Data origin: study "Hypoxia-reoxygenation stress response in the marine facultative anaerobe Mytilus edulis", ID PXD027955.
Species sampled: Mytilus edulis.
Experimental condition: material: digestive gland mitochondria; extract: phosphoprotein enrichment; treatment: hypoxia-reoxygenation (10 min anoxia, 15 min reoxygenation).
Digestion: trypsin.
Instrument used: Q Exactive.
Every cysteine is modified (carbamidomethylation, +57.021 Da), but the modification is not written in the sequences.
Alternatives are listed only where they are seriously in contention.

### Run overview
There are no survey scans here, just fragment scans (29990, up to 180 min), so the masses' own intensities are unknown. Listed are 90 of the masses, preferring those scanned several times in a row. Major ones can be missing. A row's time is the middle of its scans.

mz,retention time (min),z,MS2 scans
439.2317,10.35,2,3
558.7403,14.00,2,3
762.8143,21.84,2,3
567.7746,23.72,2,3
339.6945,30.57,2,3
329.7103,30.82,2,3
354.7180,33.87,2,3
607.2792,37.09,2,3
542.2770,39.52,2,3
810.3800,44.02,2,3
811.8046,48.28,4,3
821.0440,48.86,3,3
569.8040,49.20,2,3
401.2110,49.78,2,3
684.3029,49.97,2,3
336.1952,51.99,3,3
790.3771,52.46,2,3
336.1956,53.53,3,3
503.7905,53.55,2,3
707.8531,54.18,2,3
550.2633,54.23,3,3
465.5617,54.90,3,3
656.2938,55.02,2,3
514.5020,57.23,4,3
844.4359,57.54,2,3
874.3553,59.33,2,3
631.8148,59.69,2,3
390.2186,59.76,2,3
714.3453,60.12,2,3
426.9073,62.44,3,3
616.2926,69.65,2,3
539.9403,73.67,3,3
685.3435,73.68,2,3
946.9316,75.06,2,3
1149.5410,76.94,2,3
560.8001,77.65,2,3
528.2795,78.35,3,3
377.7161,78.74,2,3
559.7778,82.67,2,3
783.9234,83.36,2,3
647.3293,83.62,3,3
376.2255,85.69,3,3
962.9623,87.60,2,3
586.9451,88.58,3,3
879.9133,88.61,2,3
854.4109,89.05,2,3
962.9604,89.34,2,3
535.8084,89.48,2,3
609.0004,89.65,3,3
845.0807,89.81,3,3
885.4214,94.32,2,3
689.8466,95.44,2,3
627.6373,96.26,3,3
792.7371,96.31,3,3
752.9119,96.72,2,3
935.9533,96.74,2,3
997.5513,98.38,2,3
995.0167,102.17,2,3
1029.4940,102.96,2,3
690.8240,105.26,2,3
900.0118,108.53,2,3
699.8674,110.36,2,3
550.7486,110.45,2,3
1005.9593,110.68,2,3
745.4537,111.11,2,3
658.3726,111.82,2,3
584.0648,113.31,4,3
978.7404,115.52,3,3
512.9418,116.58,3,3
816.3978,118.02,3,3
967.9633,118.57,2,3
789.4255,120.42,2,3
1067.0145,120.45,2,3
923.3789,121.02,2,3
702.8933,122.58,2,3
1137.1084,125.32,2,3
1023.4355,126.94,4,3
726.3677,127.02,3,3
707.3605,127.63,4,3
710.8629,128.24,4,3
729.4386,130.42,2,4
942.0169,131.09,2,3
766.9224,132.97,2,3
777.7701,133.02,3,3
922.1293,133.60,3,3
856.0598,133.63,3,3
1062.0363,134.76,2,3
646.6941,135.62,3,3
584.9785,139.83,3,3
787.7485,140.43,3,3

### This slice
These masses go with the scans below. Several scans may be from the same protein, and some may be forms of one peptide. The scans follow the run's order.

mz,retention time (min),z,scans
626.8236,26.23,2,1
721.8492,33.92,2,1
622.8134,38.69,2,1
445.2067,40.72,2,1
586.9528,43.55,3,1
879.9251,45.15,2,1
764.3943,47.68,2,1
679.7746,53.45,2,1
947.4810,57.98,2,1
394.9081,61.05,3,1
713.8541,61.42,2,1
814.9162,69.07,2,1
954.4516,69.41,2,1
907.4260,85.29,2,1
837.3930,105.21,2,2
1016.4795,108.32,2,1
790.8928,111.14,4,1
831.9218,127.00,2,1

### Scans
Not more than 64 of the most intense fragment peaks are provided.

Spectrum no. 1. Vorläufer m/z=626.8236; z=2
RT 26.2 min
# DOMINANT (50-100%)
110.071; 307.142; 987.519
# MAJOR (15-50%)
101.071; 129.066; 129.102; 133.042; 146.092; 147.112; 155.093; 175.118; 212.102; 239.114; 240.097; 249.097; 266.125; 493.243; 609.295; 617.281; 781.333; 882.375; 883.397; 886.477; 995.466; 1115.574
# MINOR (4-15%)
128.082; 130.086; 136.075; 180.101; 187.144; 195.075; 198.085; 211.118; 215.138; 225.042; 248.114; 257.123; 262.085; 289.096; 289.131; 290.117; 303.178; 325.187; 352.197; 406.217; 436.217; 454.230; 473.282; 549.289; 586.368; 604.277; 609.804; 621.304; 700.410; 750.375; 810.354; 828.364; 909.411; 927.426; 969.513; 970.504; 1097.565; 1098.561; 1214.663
Fragment assignments:
| m/z | ion |
|---|---|
| 175.12 | y1 +R |
| 303.18 | y2 +Q |
| 473.28 | y4 +GL |
| 586.37 | y5 +L |
| 700.41 | y6 +N |
| 886.48 | y8 +GE |
| 987.52 | y9 +T |
| 1115.57 | y10 +Q |
| 266.13 | b2 +HQ |
| 406.22 | y7-H2O 2+ |
| 969.51 | y9-H2O |
| 970.50 | y9-NH3 |
| 1097.57 | y10-H2O |
| 1098.56 | y10-NH3 |
| 549.29 | y10-H2O 2+ |
| 248.11 | b2-H2O |
| 249.10 | b2-NH3 |
| 101.07 | imm Q |
| 110.07 | imm H |
Best candidate: HQTGENLGLQR (confidence 99%)
From: PH domain-containing protein (MEDL_19088, A0A8S3R9X6)

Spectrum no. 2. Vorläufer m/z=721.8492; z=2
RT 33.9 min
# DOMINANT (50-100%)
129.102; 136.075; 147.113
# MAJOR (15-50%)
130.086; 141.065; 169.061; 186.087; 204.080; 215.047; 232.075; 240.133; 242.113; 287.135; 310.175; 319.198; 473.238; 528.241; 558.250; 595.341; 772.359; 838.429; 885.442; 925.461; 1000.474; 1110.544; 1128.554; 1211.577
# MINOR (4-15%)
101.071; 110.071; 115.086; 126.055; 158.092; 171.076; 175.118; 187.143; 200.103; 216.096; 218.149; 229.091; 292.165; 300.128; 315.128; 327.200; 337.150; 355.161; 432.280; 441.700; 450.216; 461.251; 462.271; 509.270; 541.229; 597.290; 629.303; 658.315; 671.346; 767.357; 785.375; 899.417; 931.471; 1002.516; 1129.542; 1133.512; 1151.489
Fragment assignments:
| m/z | ion |
|---|---|
| 147.11 | y1 +K |
| 310.18 | y2 +Y |
| 473.24 | y3 +Y |
| 658.32 | y5 +NA |
| 772.36 | y6 +N |
| 885.44 | y7 +I |
| 1000.47 | y8 +D |
| 1128.55 | y9 +K |
| 629.30 | y10 2+ +E |
| 186.09 | b2 +AN |
| 315.13 | b3 +E |
| 558.25 | b5 +KD |
| 785.38 | b7 +IN |
| 899.42 | b8 +N |
| 450.22 | b8 2+ |
| 1133.51 | b10 +AY |
| 129.10 | y1-H2O |
| 130.09 | y1-NH3 |
| 292.17 | y2-H2O |
| 1110.54 | y9-H2O |
| 169.06 | b2-NH3 |
| 541.23 | b5-NH3 |
| 767.36 | b7-H2O |
| 441.70 | b8-NH3 2+ |
| 158.09 | a2 |
| 287.14 | a3 |
| 229.09 | NN internal |
| 300.13 | NNA internal |
| 136.08 | imm Y |
Best candidate: ANEKDINNAYYK (confidence 99%)
From: J domain-containing protein (MEDL_1319, A0A8S3PPS7)
Likely interfering peptide: ACTGQSGGEYITAK [z=2] - y2 218.15, b2 232.08, y3 319.20, y4 432.28, y5 595.34, y8 838.43, y9 925.46, y12 1211.58

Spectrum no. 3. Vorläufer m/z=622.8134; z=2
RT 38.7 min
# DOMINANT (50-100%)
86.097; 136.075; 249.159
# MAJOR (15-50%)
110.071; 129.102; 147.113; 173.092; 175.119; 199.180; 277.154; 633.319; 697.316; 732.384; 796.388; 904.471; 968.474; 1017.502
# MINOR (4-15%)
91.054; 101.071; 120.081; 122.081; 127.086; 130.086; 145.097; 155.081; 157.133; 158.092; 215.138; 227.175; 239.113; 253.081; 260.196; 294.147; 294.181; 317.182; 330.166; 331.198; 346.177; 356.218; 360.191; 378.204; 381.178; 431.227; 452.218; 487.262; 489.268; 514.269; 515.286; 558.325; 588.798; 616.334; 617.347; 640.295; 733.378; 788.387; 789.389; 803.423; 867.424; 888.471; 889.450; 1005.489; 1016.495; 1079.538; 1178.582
Fragment assignments:
| m/z | ion |
|---|---|
| 147.11 | y1 +K |
| 294.15 | y2 +M[+15.9949] |
| 381.18 | y3 +S |
| 452.22 | y4 +A |
| 640.30 | y6 +ST |
| 697.32 | y7 +G |
| 796.39 | y8 +V |
| 867.42 | y9 +A |
| 968.47 | y10 +T |
| 277.15 | b2 +YL |
| 378.20 | b3 +T |
| 129.10 | y1-H2O |
| 130.09 | y1-NH3 |
| 317.18 | y3-CH4SO |
| 489.27 | y5-CH4SO |
| 633.32 | y7-CH4SO |
| 732.38 | y8-CH4SO |
| 803.42 | y9-CH4SO |
| 904.47 | y10-CH4SO |
| 360.19 | b3-H2O |
| 431.23 | b4-H2O |
| 249.16 | a2 |
| 145.10 | TA-CO internal |
| 155.08 | TA-H2O internal |
| 173.09 | TA internal |
| 215.14 | LT internal |
| 86.10 | imm L/I |
| 136.08 | imm Y |
Best candidate: YLTAVGSTASM[+15.9949]K (confidence 99%)
From: Fascin (MEDL_43946, A0A8S3TBM3)

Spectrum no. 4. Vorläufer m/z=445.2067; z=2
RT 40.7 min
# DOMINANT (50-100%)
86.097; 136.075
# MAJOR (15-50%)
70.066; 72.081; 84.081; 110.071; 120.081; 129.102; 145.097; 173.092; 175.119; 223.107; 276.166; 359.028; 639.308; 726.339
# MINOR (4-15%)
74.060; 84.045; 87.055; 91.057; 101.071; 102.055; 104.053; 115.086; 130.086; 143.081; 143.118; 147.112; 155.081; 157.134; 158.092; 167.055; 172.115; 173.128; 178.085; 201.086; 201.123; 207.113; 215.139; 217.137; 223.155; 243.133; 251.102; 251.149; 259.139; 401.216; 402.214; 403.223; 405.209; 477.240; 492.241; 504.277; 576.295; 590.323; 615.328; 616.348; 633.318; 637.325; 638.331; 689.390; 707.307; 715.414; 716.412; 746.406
Fragment assignments:
| m/z | ion |
|---|---|
| 175.12 | y1 +R |
| 276.17 | y2 +T |
| 405.21 | y3 +E |
| 492.24 | y4 +S |
| 639.31 | y5 +F |
| 726.34 | y6 +S |
| 251.10 | b2 +YS |
| 158.09 | y1-NH3 |
| 259.14 | y2-NH3 |
| 223.11 | a2 |
| 74.06 | imm T |
| 84.05 | imm E-H2O |
| 102.06 | imm E |
| 120.08 | imm F |
| 136.08 | imm Y |
Best candidate: YSFSETR (confidence 99%)
From: Ig-like domain-containing protein (MEDL_64458, A0A8S3VGZ3)

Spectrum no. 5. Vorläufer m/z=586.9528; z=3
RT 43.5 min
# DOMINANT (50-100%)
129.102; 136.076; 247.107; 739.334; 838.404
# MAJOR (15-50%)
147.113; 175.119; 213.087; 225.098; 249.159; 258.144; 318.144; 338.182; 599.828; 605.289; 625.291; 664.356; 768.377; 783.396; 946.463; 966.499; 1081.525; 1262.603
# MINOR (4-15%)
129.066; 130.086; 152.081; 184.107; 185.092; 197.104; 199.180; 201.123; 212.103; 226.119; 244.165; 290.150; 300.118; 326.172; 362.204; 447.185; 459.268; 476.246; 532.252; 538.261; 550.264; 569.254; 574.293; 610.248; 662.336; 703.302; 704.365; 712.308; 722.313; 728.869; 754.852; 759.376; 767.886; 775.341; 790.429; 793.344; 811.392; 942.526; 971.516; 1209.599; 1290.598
Fragment assignments:
| m/z | ion |
|---|---|
| 175.12 | y1 +R |
| 338.18 | y2 +Y |
| 538.26 | y4 +AE |
| 625.29 | y5 +S |
| 739.33 | y6 +N |
| 838.40 | y7 +V |
| 966.50 | y8 +K |
| 1081.53 | y9 +D |
| 811.39 | y14 2+ |
| 225.10 | b2 +HS |
| 550.26 | b5 +PDL |
| 793.34 | b7 +QD |
| 722.31 | y6-NH3 |
| 532.25 | b5-H2O |
| 775.34 | b7-H2O |
| 197.10 | a2 |
| 185.09 | SP internal |
| 213.09 | PD internal |
| 300.12 | SPD internal |
| 326.17 | PDL internal |
| 569.25 | PDLQD internal |
| 136.08 | imm Y |
Best candidate: HSPDLQDKVNSAEYR (confidence 99%)
From: J domain-containing protein (MEDL_1319, A0A8S3PPS7)

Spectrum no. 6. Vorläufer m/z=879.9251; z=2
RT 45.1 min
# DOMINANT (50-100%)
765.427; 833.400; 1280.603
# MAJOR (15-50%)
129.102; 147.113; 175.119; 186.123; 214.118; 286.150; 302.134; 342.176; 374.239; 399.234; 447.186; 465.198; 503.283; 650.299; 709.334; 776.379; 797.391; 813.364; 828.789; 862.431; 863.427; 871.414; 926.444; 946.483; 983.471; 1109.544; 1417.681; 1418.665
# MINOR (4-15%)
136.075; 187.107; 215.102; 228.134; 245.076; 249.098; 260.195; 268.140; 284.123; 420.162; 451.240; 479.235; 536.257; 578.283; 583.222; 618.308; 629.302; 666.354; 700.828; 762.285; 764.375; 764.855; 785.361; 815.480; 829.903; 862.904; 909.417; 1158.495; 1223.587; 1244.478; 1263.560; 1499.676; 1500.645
Fragment assignments:
| m/z | ion |
|---|---|
| 147.11 | y1 +K |
| 260.20 | y2 +L |
| 374.24 | y3 +N |
| 503.28 | y4 +E |
| 618.31 | y5 +D |
| 776.38 | y7 +GT |
| 833.40 | y8 +G |
| 946.48 | y9 +L |
| 1109.54 | y10 +Y |
| 1223.59 | y11 +N |
| 1280.60 | y12 +G |
| 1417.68 | y13 +H |
| 709.33 | y13 2+ |
| 214.12 | b2 +NV |
| 342.18 | b3 +Q |
| 479.24 | b4 +H |
| 536.26 | b5 +G |
| 650.30 | b6 +N |
| 813.36 | b7 +Y |
| 926.44 | b8 +L |
| 983.47 | b9 +G |
| 129.10 | y1-H2O |
| 700.83 | y13-NH3 2+ |
| 764.86 | y14-NH3 2+ |
| 909.42 | b8-NH3 |
| 186.12 | a2 |
| 451.24 | a4 |
| 871.41 | parent-NH3 2+ |
| 228.13 | VQ internal |
| 245.08 | DE internal |
| 136.08 | imm Y |
Best candidate: NVQHGNYLGGTDENLK (confidence 99%)
From: Fascin (MEDL_43946, A0A8S3TBM3)

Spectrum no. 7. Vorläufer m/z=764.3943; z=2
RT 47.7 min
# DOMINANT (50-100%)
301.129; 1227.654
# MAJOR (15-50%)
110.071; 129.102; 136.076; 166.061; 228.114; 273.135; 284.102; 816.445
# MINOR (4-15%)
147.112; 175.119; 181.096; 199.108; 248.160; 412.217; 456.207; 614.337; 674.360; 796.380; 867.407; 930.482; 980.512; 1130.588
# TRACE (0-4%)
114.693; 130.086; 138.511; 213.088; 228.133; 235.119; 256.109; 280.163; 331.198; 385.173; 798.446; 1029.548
Fragment assignments:
| m/z | ion |
|---|---|
| 147.11 | y1 +K |
| 248.16 | y2 +T |
| 816.45 | y8 |
| 930.48 | y9 +N |
| 1029.55 | y10 +V |
| 1227.65 | y12 +PT |
| 614.34 | y12 2+ |
| 301.13 | b2 +YH |
| 129.10 | y1-H2O |
| 130.09 | y1-NH3 |
| 273.14 | a2 |
| 181.10 | PT-H2O internal |
| 199.11 | PT internal |
| 235.12 | HP internal |
| 385.17 | PTAD internal |
| 412.22 | PTVN internal |
| 456.21 | PTADA internal |
| 110.07 | imm H |
| 136.08 | imm Y |
Best candidate: YHPTVNPTADAITK (confidence 99%)
From: J domain-containing protein (MEDL_1319, A0A8S3PPS7)

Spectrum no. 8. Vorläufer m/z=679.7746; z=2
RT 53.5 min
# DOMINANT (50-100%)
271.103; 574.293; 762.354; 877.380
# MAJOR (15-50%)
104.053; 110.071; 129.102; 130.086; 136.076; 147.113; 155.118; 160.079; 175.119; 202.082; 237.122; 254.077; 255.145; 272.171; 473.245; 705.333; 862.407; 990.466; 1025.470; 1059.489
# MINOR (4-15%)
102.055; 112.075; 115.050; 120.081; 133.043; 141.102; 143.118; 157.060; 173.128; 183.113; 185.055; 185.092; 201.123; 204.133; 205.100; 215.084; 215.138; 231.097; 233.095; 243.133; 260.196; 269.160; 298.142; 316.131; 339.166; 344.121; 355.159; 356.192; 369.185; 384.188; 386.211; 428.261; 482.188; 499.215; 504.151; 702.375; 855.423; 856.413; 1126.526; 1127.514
Fragment assignments: no assignments
Best candidate: unassigned

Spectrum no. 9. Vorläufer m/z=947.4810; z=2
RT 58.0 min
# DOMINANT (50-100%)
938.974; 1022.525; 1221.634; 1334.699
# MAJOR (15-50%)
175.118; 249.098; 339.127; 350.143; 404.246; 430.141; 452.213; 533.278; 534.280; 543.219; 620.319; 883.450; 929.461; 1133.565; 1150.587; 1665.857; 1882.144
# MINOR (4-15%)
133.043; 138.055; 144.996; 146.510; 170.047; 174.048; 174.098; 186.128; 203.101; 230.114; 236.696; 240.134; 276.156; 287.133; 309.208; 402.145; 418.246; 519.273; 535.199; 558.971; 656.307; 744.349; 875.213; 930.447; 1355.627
Fragment assignments:
| m/z | ion |
|---|---|
| 276.16 | y2 +EK |
| 404.25 | y3 +K |
| 519.27 | y4 +D |
| 620.32 | y5 +T |
| 1022.53 | y9 |
| 1150.59 | y10 +Q |
| 1221.63 | y11 +A |
| 1334.70 | y12 +L |
| 883.45 | y16 2+ |
| 230.11 | b2 +QT |
| 287.13 | b3 +G |
| 1133.57 | y10-NH3 |
| 430.14 | b4-NH3 |
| 543.22 | b5-NH3 |
| 656.31 | b6-NH3 |
| 938.97 | parent-NH3 2+ |
| 203.10 | TT internal |
| 133.04 | imm C(cam) |
Best candidate: QTGCLLAQSTTITDKEK (confidence 99%)
From: Fascin (MEDL_43946, A0A8S3TBM3)

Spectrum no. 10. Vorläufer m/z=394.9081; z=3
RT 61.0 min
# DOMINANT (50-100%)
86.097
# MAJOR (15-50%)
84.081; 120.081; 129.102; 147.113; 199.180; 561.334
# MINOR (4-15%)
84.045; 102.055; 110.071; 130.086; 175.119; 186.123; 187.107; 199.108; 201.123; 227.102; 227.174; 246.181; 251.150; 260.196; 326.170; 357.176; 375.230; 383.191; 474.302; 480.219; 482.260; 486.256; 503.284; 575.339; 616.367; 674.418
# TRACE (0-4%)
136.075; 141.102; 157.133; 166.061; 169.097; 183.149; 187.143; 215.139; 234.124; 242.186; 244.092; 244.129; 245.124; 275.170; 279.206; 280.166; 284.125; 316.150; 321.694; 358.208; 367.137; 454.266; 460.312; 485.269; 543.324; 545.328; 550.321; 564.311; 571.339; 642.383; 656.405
Fragment assignments:
| m/z | ion |
|---|---|
| 147.11 | y1 +K |
| 260.20 | y2 +L |
| 503.28 | y4 +QD |
| 616.37 | y5 +L |
| 242.19 | b2 +LK |
| 129.10 | y1-H2O |
| 130.09 | y1-NH3 |
| 485.27 | y4-H2O |
| 486.26 | y4-NH3 |
| 550.32 | b5-NH3 |
| 275.17 | b5-H2O 2+ |
| 326.17 | PEV internal |
| 357.18 | LQD internal |
| 454.27 | KPEV internal |
| 84.05 | imm E-H2O |
| 84.08 | imm K-NH3 |
| 86.10 | imm L/I |
| 102.06 | imm E |
Best candidate: LKPEVLQDLK (confidence 99%)
From: EF-hand domain-containing protein (MEDL_42348, A0A8S3T748)

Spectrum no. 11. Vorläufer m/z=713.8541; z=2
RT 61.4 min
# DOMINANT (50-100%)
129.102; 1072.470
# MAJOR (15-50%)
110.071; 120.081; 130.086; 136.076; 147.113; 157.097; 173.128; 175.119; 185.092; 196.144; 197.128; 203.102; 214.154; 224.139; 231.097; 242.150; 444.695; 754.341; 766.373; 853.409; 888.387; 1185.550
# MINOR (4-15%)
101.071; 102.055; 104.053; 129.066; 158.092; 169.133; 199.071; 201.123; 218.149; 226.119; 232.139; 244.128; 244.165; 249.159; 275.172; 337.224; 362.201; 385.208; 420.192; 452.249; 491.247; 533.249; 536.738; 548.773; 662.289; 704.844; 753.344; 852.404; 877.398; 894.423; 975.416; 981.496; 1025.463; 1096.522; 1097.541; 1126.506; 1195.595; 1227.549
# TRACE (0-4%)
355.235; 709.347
Fragment assignments:
| m/z | ion |
|---|---|
| 175.12 | y1 +R |
| 533.25 | y4 +CPT |
| 662.29 | y5 +E |
| 888.39 | y7 +PE |
| 444.70 | y7 2+ |
| 975.42 | y8 +S |
| 1072.47 | y9 +P |
| 536.74 | y9 2+ |
| 1185.55 | y10 +L |
| 242.15 | b2 +QI |
| 355.24 | b3 +L |
| 158.09 | y1-NH3 |
| 224.14 | b2-H2O |
| 337.22 | b3-H2O |
| 101.07 | a1 |
| 214.15 | a2 |
| 704.84 | parent-H2O 2+ |
| 102.06 | imm E |
Best candidate: QILPSPEECPTR (confidence 99%)
From: Tyrosine-protein kinase receptor (MEDL_21678, A0A8S3RKK3)

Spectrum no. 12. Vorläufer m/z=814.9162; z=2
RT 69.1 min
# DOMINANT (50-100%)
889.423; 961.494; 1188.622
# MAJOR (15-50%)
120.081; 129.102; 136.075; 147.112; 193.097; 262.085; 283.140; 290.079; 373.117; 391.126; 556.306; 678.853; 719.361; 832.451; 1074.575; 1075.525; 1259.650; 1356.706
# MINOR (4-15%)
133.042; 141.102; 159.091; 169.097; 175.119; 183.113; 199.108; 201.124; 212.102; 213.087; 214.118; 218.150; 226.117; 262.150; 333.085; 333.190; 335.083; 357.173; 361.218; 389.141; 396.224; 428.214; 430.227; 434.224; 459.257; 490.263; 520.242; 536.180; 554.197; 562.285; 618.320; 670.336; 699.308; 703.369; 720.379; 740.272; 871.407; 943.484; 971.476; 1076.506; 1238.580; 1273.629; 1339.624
Fragment assignments:
| m/z | ion |
|---|---|
| 175.12 | y1 +R |
| 262.15 | y2 +S |
| 361.22 | y3 +V |
| 490.26 | y4 +E |
| 618.32 | y5 +Q |
| 719.36 | y6 +T |
| 832.45 | y7 +L |
| 961.49 | y8 +E |
| 1074.58 | y9 +I |
| 1188.62 | y10 +N |
| 1259.65 | y11 +A |
| 1356.71 | y12 +P |
| 678.85 | y12 2+ |
| 943.48 | y8-H2O |
| 670.34 | y12-NH3 2+ |
| 283.14 | NPA internal |
| 357.17 | NIE internal |
| 396.22 | PANI internal |
| 428.21 | ANIE internal |
Best candidate: ASNPANIELTQEVSR (confidence 99%)
From: non-specific serine/threonine protein kinase (MEDL_2396, A0A8S3PSU3)

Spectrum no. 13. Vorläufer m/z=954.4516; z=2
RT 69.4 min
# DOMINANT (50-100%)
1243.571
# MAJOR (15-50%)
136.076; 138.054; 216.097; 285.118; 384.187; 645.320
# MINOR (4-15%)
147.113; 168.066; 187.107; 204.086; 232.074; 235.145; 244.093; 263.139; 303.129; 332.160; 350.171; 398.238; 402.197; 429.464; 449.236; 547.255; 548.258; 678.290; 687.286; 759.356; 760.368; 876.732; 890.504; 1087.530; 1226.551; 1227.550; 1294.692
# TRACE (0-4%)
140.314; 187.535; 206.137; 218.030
Fragment assignments:
| m/z | ion |
|---|---|
| 147.11 | y1 +K |
| 645.32 | y6 |
| 759.36 | y7 +N |
| 1243.57 | y11 |
| 216.10 | b2 +SQ |
| 303.13 | b3 +S |
| 402.20 | b4 +V |
| 1226.55 | y11-NH3 |
| 285.12 | b3-H2O |
| 384.19 | b4-H2O |
| 547.26 | b5-H2O |
| 187.11 | SV internal |
| 235.15 | VY-CO internal |
| 263.14 | VY internal |
| 332.16 | SVY-H2O internal |
| 350.17 | SVY internal |
| 449.24 | SVYV internal |
| 136.08 | imm Y |
| 548.26 | b5-H2O isotope |
| 1227.55 | y11-NH3 isotope |
Best candidate: SQSVYVPCNINPEASNK selected as M+1 (confidence 99%)
From: PH domain-containing protein (MEDL_19088, A0A8S3R9X6)

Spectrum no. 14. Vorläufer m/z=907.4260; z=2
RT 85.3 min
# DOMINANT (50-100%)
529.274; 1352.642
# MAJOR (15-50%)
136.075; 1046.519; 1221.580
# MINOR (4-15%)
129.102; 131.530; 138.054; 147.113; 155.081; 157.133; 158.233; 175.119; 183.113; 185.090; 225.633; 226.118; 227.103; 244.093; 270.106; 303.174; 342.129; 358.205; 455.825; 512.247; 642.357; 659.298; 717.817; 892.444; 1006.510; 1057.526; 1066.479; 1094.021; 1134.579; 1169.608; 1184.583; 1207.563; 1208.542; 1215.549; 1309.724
Fragment assignments:
| m/z | ion |
|---|---|
| 175.12 | y1 +R |
| 303.17 | y2 +Q |
| 529.27 | y4 +PE |
| 642.36 | y5 +I |
| 892.44 | y7 +SY |
| 1006.51 | y8 +N |
| 1221.58 | y10 +SQ |
| 1352.64 | y11 +M |
| 512.25 | y4-NH3 |
| 227.10 | PE internal |
| 136.08 | imm Y |
Best candidate: FSNLMSQNSYIPEQR (confidence 90%)
From: Tyrosine-protein kinase receptor (MEDL_21678, A0A8S3RKK3)

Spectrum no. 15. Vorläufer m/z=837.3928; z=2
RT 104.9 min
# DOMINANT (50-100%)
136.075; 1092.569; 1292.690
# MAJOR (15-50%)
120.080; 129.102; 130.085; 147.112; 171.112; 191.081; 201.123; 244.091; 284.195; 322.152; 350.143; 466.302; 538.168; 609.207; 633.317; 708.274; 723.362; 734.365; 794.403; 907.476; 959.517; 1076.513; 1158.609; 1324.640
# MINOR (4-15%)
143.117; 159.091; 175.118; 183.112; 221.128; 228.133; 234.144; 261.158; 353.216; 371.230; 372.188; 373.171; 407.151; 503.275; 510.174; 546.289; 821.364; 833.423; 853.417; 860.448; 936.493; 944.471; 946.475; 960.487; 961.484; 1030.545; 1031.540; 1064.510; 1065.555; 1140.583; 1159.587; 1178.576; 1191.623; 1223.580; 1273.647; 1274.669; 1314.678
Fragment assignments:
| m/z | ion |
|---|---|
| 147.11 | y1 +K |
| 546.29 | y5 |
| 633.32 | y6 +S |
| 734.37 | y7 +T |
| 833.42 | y8 +V |
| 961.48 | y9 +Q |
| 1076.51 | y10 +D |
| 1223.58 | y11 +F |
| 1324.64 | y12 +T |
| 350.14 | b2 +YW |
| 129.10 | y1-H2O |
| 130.09 | y1-NH3 |
| 372.19 | y3-H2O |
| 373.17 | y3-NH3 |
| 944.47 | y9-NH3 |
| 322.15 | a2 |
| 120.08 | imm F |
| 136.08 | imm Y |
| 159.09 | imm W |
Best candidate: YWTFDQVTSGVQDK (confidence 99%)
From: Fascin (MEDL_43946, A0A8S3TBM3)
Likely interfering peptide: AVLVTVGQLAGYDQIK [z=2] - b2 171.11, b3 284.20, y4 503.28, y6 723.36, y7 794.40, y8 907.48, y10 1092.57, y11 1191.62

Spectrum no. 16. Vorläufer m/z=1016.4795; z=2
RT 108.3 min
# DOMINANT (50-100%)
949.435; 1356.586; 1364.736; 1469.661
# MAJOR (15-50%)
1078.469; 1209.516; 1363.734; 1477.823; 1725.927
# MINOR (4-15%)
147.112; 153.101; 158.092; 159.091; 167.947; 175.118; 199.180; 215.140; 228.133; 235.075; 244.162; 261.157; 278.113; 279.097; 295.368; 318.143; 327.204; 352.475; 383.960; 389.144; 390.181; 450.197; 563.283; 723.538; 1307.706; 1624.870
Fragment assignments:
| m/z | ion |
|---|---|
| 175.12 | y1 +R |
| 949.44 | y9 |
| 1078.47 | y10 +E |
| 1209.52 | y11 +M |
| 1356.59 | y12 +F |
| 1469.66 | y13 +I |
| 450.20 | b4 |
| 563.28 | b5 +I |
| 158.09 | y1-NH3 |
| 318.14 | b3-H2O |
| 228.13 | NI internal |
| 261.16 | IF internal |
| 278.11 | YN internal |
Best candidate: ATYNIIFMEPSPEGGSYR (confidence 90%)
From: Fascin (MEDL_43946, A0A8S3TBM3)

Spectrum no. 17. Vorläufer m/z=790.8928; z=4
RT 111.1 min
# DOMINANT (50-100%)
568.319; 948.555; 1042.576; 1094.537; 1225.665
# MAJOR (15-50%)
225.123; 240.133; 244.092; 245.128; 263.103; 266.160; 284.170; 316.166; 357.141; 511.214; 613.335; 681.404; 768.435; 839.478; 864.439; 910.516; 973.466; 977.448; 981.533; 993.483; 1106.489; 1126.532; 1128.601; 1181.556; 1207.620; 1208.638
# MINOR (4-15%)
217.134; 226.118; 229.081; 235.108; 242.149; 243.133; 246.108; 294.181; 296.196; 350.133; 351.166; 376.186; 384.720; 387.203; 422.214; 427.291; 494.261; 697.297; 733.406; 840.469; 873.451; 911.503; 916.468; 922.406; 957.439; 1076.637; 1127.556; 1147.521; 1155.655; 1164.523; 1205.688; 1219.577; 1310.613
Fragment assignments:
| m/z | ion |
|---|---|
| 284.17 | y2 +HK |
| 568.32 | y5 +GQV |
| 681.40 | y6 +I |
| 768.44 | y7 +S |
| 384.72 | y7 2+ |
| 839.48 | y8 +A |
| 910.52 | y9 +A |
| 981.53 | y10 +A |
| 1128.60 | y11 +F |
| 1225.67 | y12 +P |
| 613.34 | y12 2+ |
| 916.47 | y17 2+ |
| 243.13 | b2 +EL |
| 266.16 | y2-H2O |
| 1208.64 | y12-NH3 |
| 864.44 | y16-NH3 2+ |
| 225.12 | b2-H2O |
| 511.21 | b5-H2O |
| 697.30 | b6-H2O |
| 1181.56 | b10-H2O |
| 217.13 | PF-CO internal |
| 235.11 | SF internal |
| 244.09 | QD internal |
| 245.13 | PF internal |
| 263.10 | FD internal |
| 316.17 | PFA internal |
| 350.13 | SFD internal |
| 387.20 | PFAA internal |
| 422.21 | GQVH internal |
Best candidate: ELGNDWQDKLESFDEKPFAAASIGQVHK selected as M+1 (confidence 90%)
From: ADCK (MEDL_39351, A0A8S3SXF7)

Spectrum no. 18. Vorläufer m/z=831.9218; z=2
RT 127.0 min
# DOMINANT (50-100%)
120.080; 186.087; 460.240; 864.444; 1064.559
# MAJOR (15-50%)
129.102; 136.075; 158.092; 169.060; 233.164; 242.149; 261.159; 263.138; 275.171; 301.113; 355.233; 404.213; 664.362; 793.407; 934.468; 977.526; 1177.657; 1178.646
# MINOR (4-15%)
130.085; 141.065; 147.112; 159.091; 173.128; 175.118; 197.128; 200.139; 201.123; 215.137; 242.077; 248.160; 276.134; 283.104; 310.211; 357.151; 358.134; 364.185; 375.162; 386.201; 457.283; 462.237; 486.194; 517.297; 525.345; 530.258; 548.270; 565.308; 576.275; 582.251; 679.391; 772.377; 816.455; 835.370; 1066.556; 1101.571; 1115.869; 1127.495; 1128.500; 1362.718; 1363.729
Fragment assignments:
| m/z | ion |
|---|---|
| 147.11 | y1 +K |
| 275.17 | y3 +GA |
| 404.21 | y4 +E |
| 517.30 | y5 +I |
| 664.36 | y6 +F |
| 793.41 | y7 +E |
| 864.44 | y8 +A |
| 977.53 | y9 +L |
| 1064.56 | y10 +S |
| 1362.72 | y13 +GQL |
| 186.09 | b2 +NA |
| 301.11 | b3 +D |
| 358.13 | b4 +G |
| 486.19 | b5 +Q |
| 129.10 | y1-H2O |
| 130.09 | y1-NH3 |
| 200.14 | y2-H2O |
| 201.12 | y2-NH3 |
| 386.20 | y4-H2O |
| 169.06 | b2-NH3 |
| 283.10 | b3-H2O |
| 582.25 | b6-NH3 |
| 158.09 | a2 |
| 233.16 | FI-CO internal |
| 242.15 | QL internal |
| 261.16 | FI internal |
| 120.08 | imm F |
| 1363.73 | y13 isotope |
Best candidate: NADGQLSLAEFIEGAK (confidence 99%)
From: EF-hand domain-containing protein (MEDL_42348, A0A8S3T748)

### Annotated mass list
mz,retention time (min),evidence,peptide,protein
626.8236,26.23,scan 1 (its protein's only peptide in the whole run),HQTGENLGLQR,PH domain-containing protein (A0A8S3R9X6) (rests on one peptide)
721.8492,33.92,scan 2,ANEKDINNAYYK,J domain-containing protein (A0A8S3PPS7)
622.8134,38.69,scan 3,YLTAVGSTASM[+15.9949]K,Fascin (A0A8S3TBM3)
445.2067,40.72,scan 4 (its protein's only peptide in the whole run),YSFSETR,Ig-like domain-containing protein (A0A8S3VGZ3) (rests on one peptide)
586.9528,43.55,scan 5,HSPDLQDKVNSAEYR,J domain-containing protein (A0A8S3PPS7)
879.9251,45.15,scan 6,NVQHGNYLGGTDENLK,Fascin (A0A8S3TBM3)
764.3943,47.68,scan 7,YHPTVNPTADAITK,J domain-containing protein (A0A8S3PPS7)
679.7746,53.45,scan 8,no label,-
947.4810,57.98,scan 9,QTGCLLAQSTTITDKEK,Fascin (A0A8S3TBM3)
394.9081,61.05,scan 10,LKPEVLQDLK,EF-hand domain-containing protein (A0A8S3T748)
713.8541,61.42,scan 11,QILPSPEECPTR,Tyrosine-protein kinase receptor (A0A8S3RKK3)
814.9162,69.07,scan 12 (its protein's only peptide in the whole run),ASNPANIELTQEVSR,non-specific serine/threonine protein kinase (A0A8S3PSU3) (rests on one peptide)
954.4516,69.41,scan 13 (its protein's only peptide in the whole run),SQSVYVPCNINPEASNK selected as M+1,PH domain-containing protein (A0A8S3R9X6) (rests on one peptide)
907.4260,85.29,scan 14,FSNLMSQNSYIPEQR,Tyrosine-protein kinase receptor (A0A8S3RKK3)
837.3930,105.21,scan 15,YWTFDQVTSGVQDK,Fascin (A0A8S3TBM3)
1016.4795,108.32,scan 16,ATYNIIFMEPSPEGGSYR,Fascin (A0A8S3TBM3)
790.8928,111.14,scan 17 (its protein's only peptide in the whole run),ELGNDWQDKLESFDEKPFAAASIGQVHK selected as M+1,ADCK (A0A8S3SXF7) (rests on one peptide)
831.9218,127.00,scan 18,NADGQLSLAEFIEGAK,EF-hand domain-containing protein (A0A8S3T748)

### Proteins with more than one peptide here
- Scans 1 and 13: 2 peptides of PH domain-containing protein (MEDL_19088, A0A8S3R9X6). These scans cover residues 893-909 and 1040-1050 of its 1152 residues.
- Scans 2, 5 and 7: 3 peptides of J domain-containing protein (MEDL_1319, A0A8S3PPS7). These scans cover residues 63-74, 79-92 and 130-144 of its 200 residues.
- Scans 3, 6, 9, 15 and 16: 5 peptides of Fascin (MEDL_43946, A0A8S3TBM3). These scans cover residues 109-124, 234-245, 317-330, 364-380 and 415-432 of its 502 residues.
- Scans 10 and 18: 2 peptides of EF-hand domain-containing protein (MEDL_42348, A0A8S3T748). These scans cover residues 8-17 and 159-174 of its 191 residues.
- Scans 11 and 14: 2 peptides of Tyrosine-protein kinase receptor (MEDL_21678, A0A8S3RKK3). These scans cover residues 655-666 and 871-885 of its 892 residues.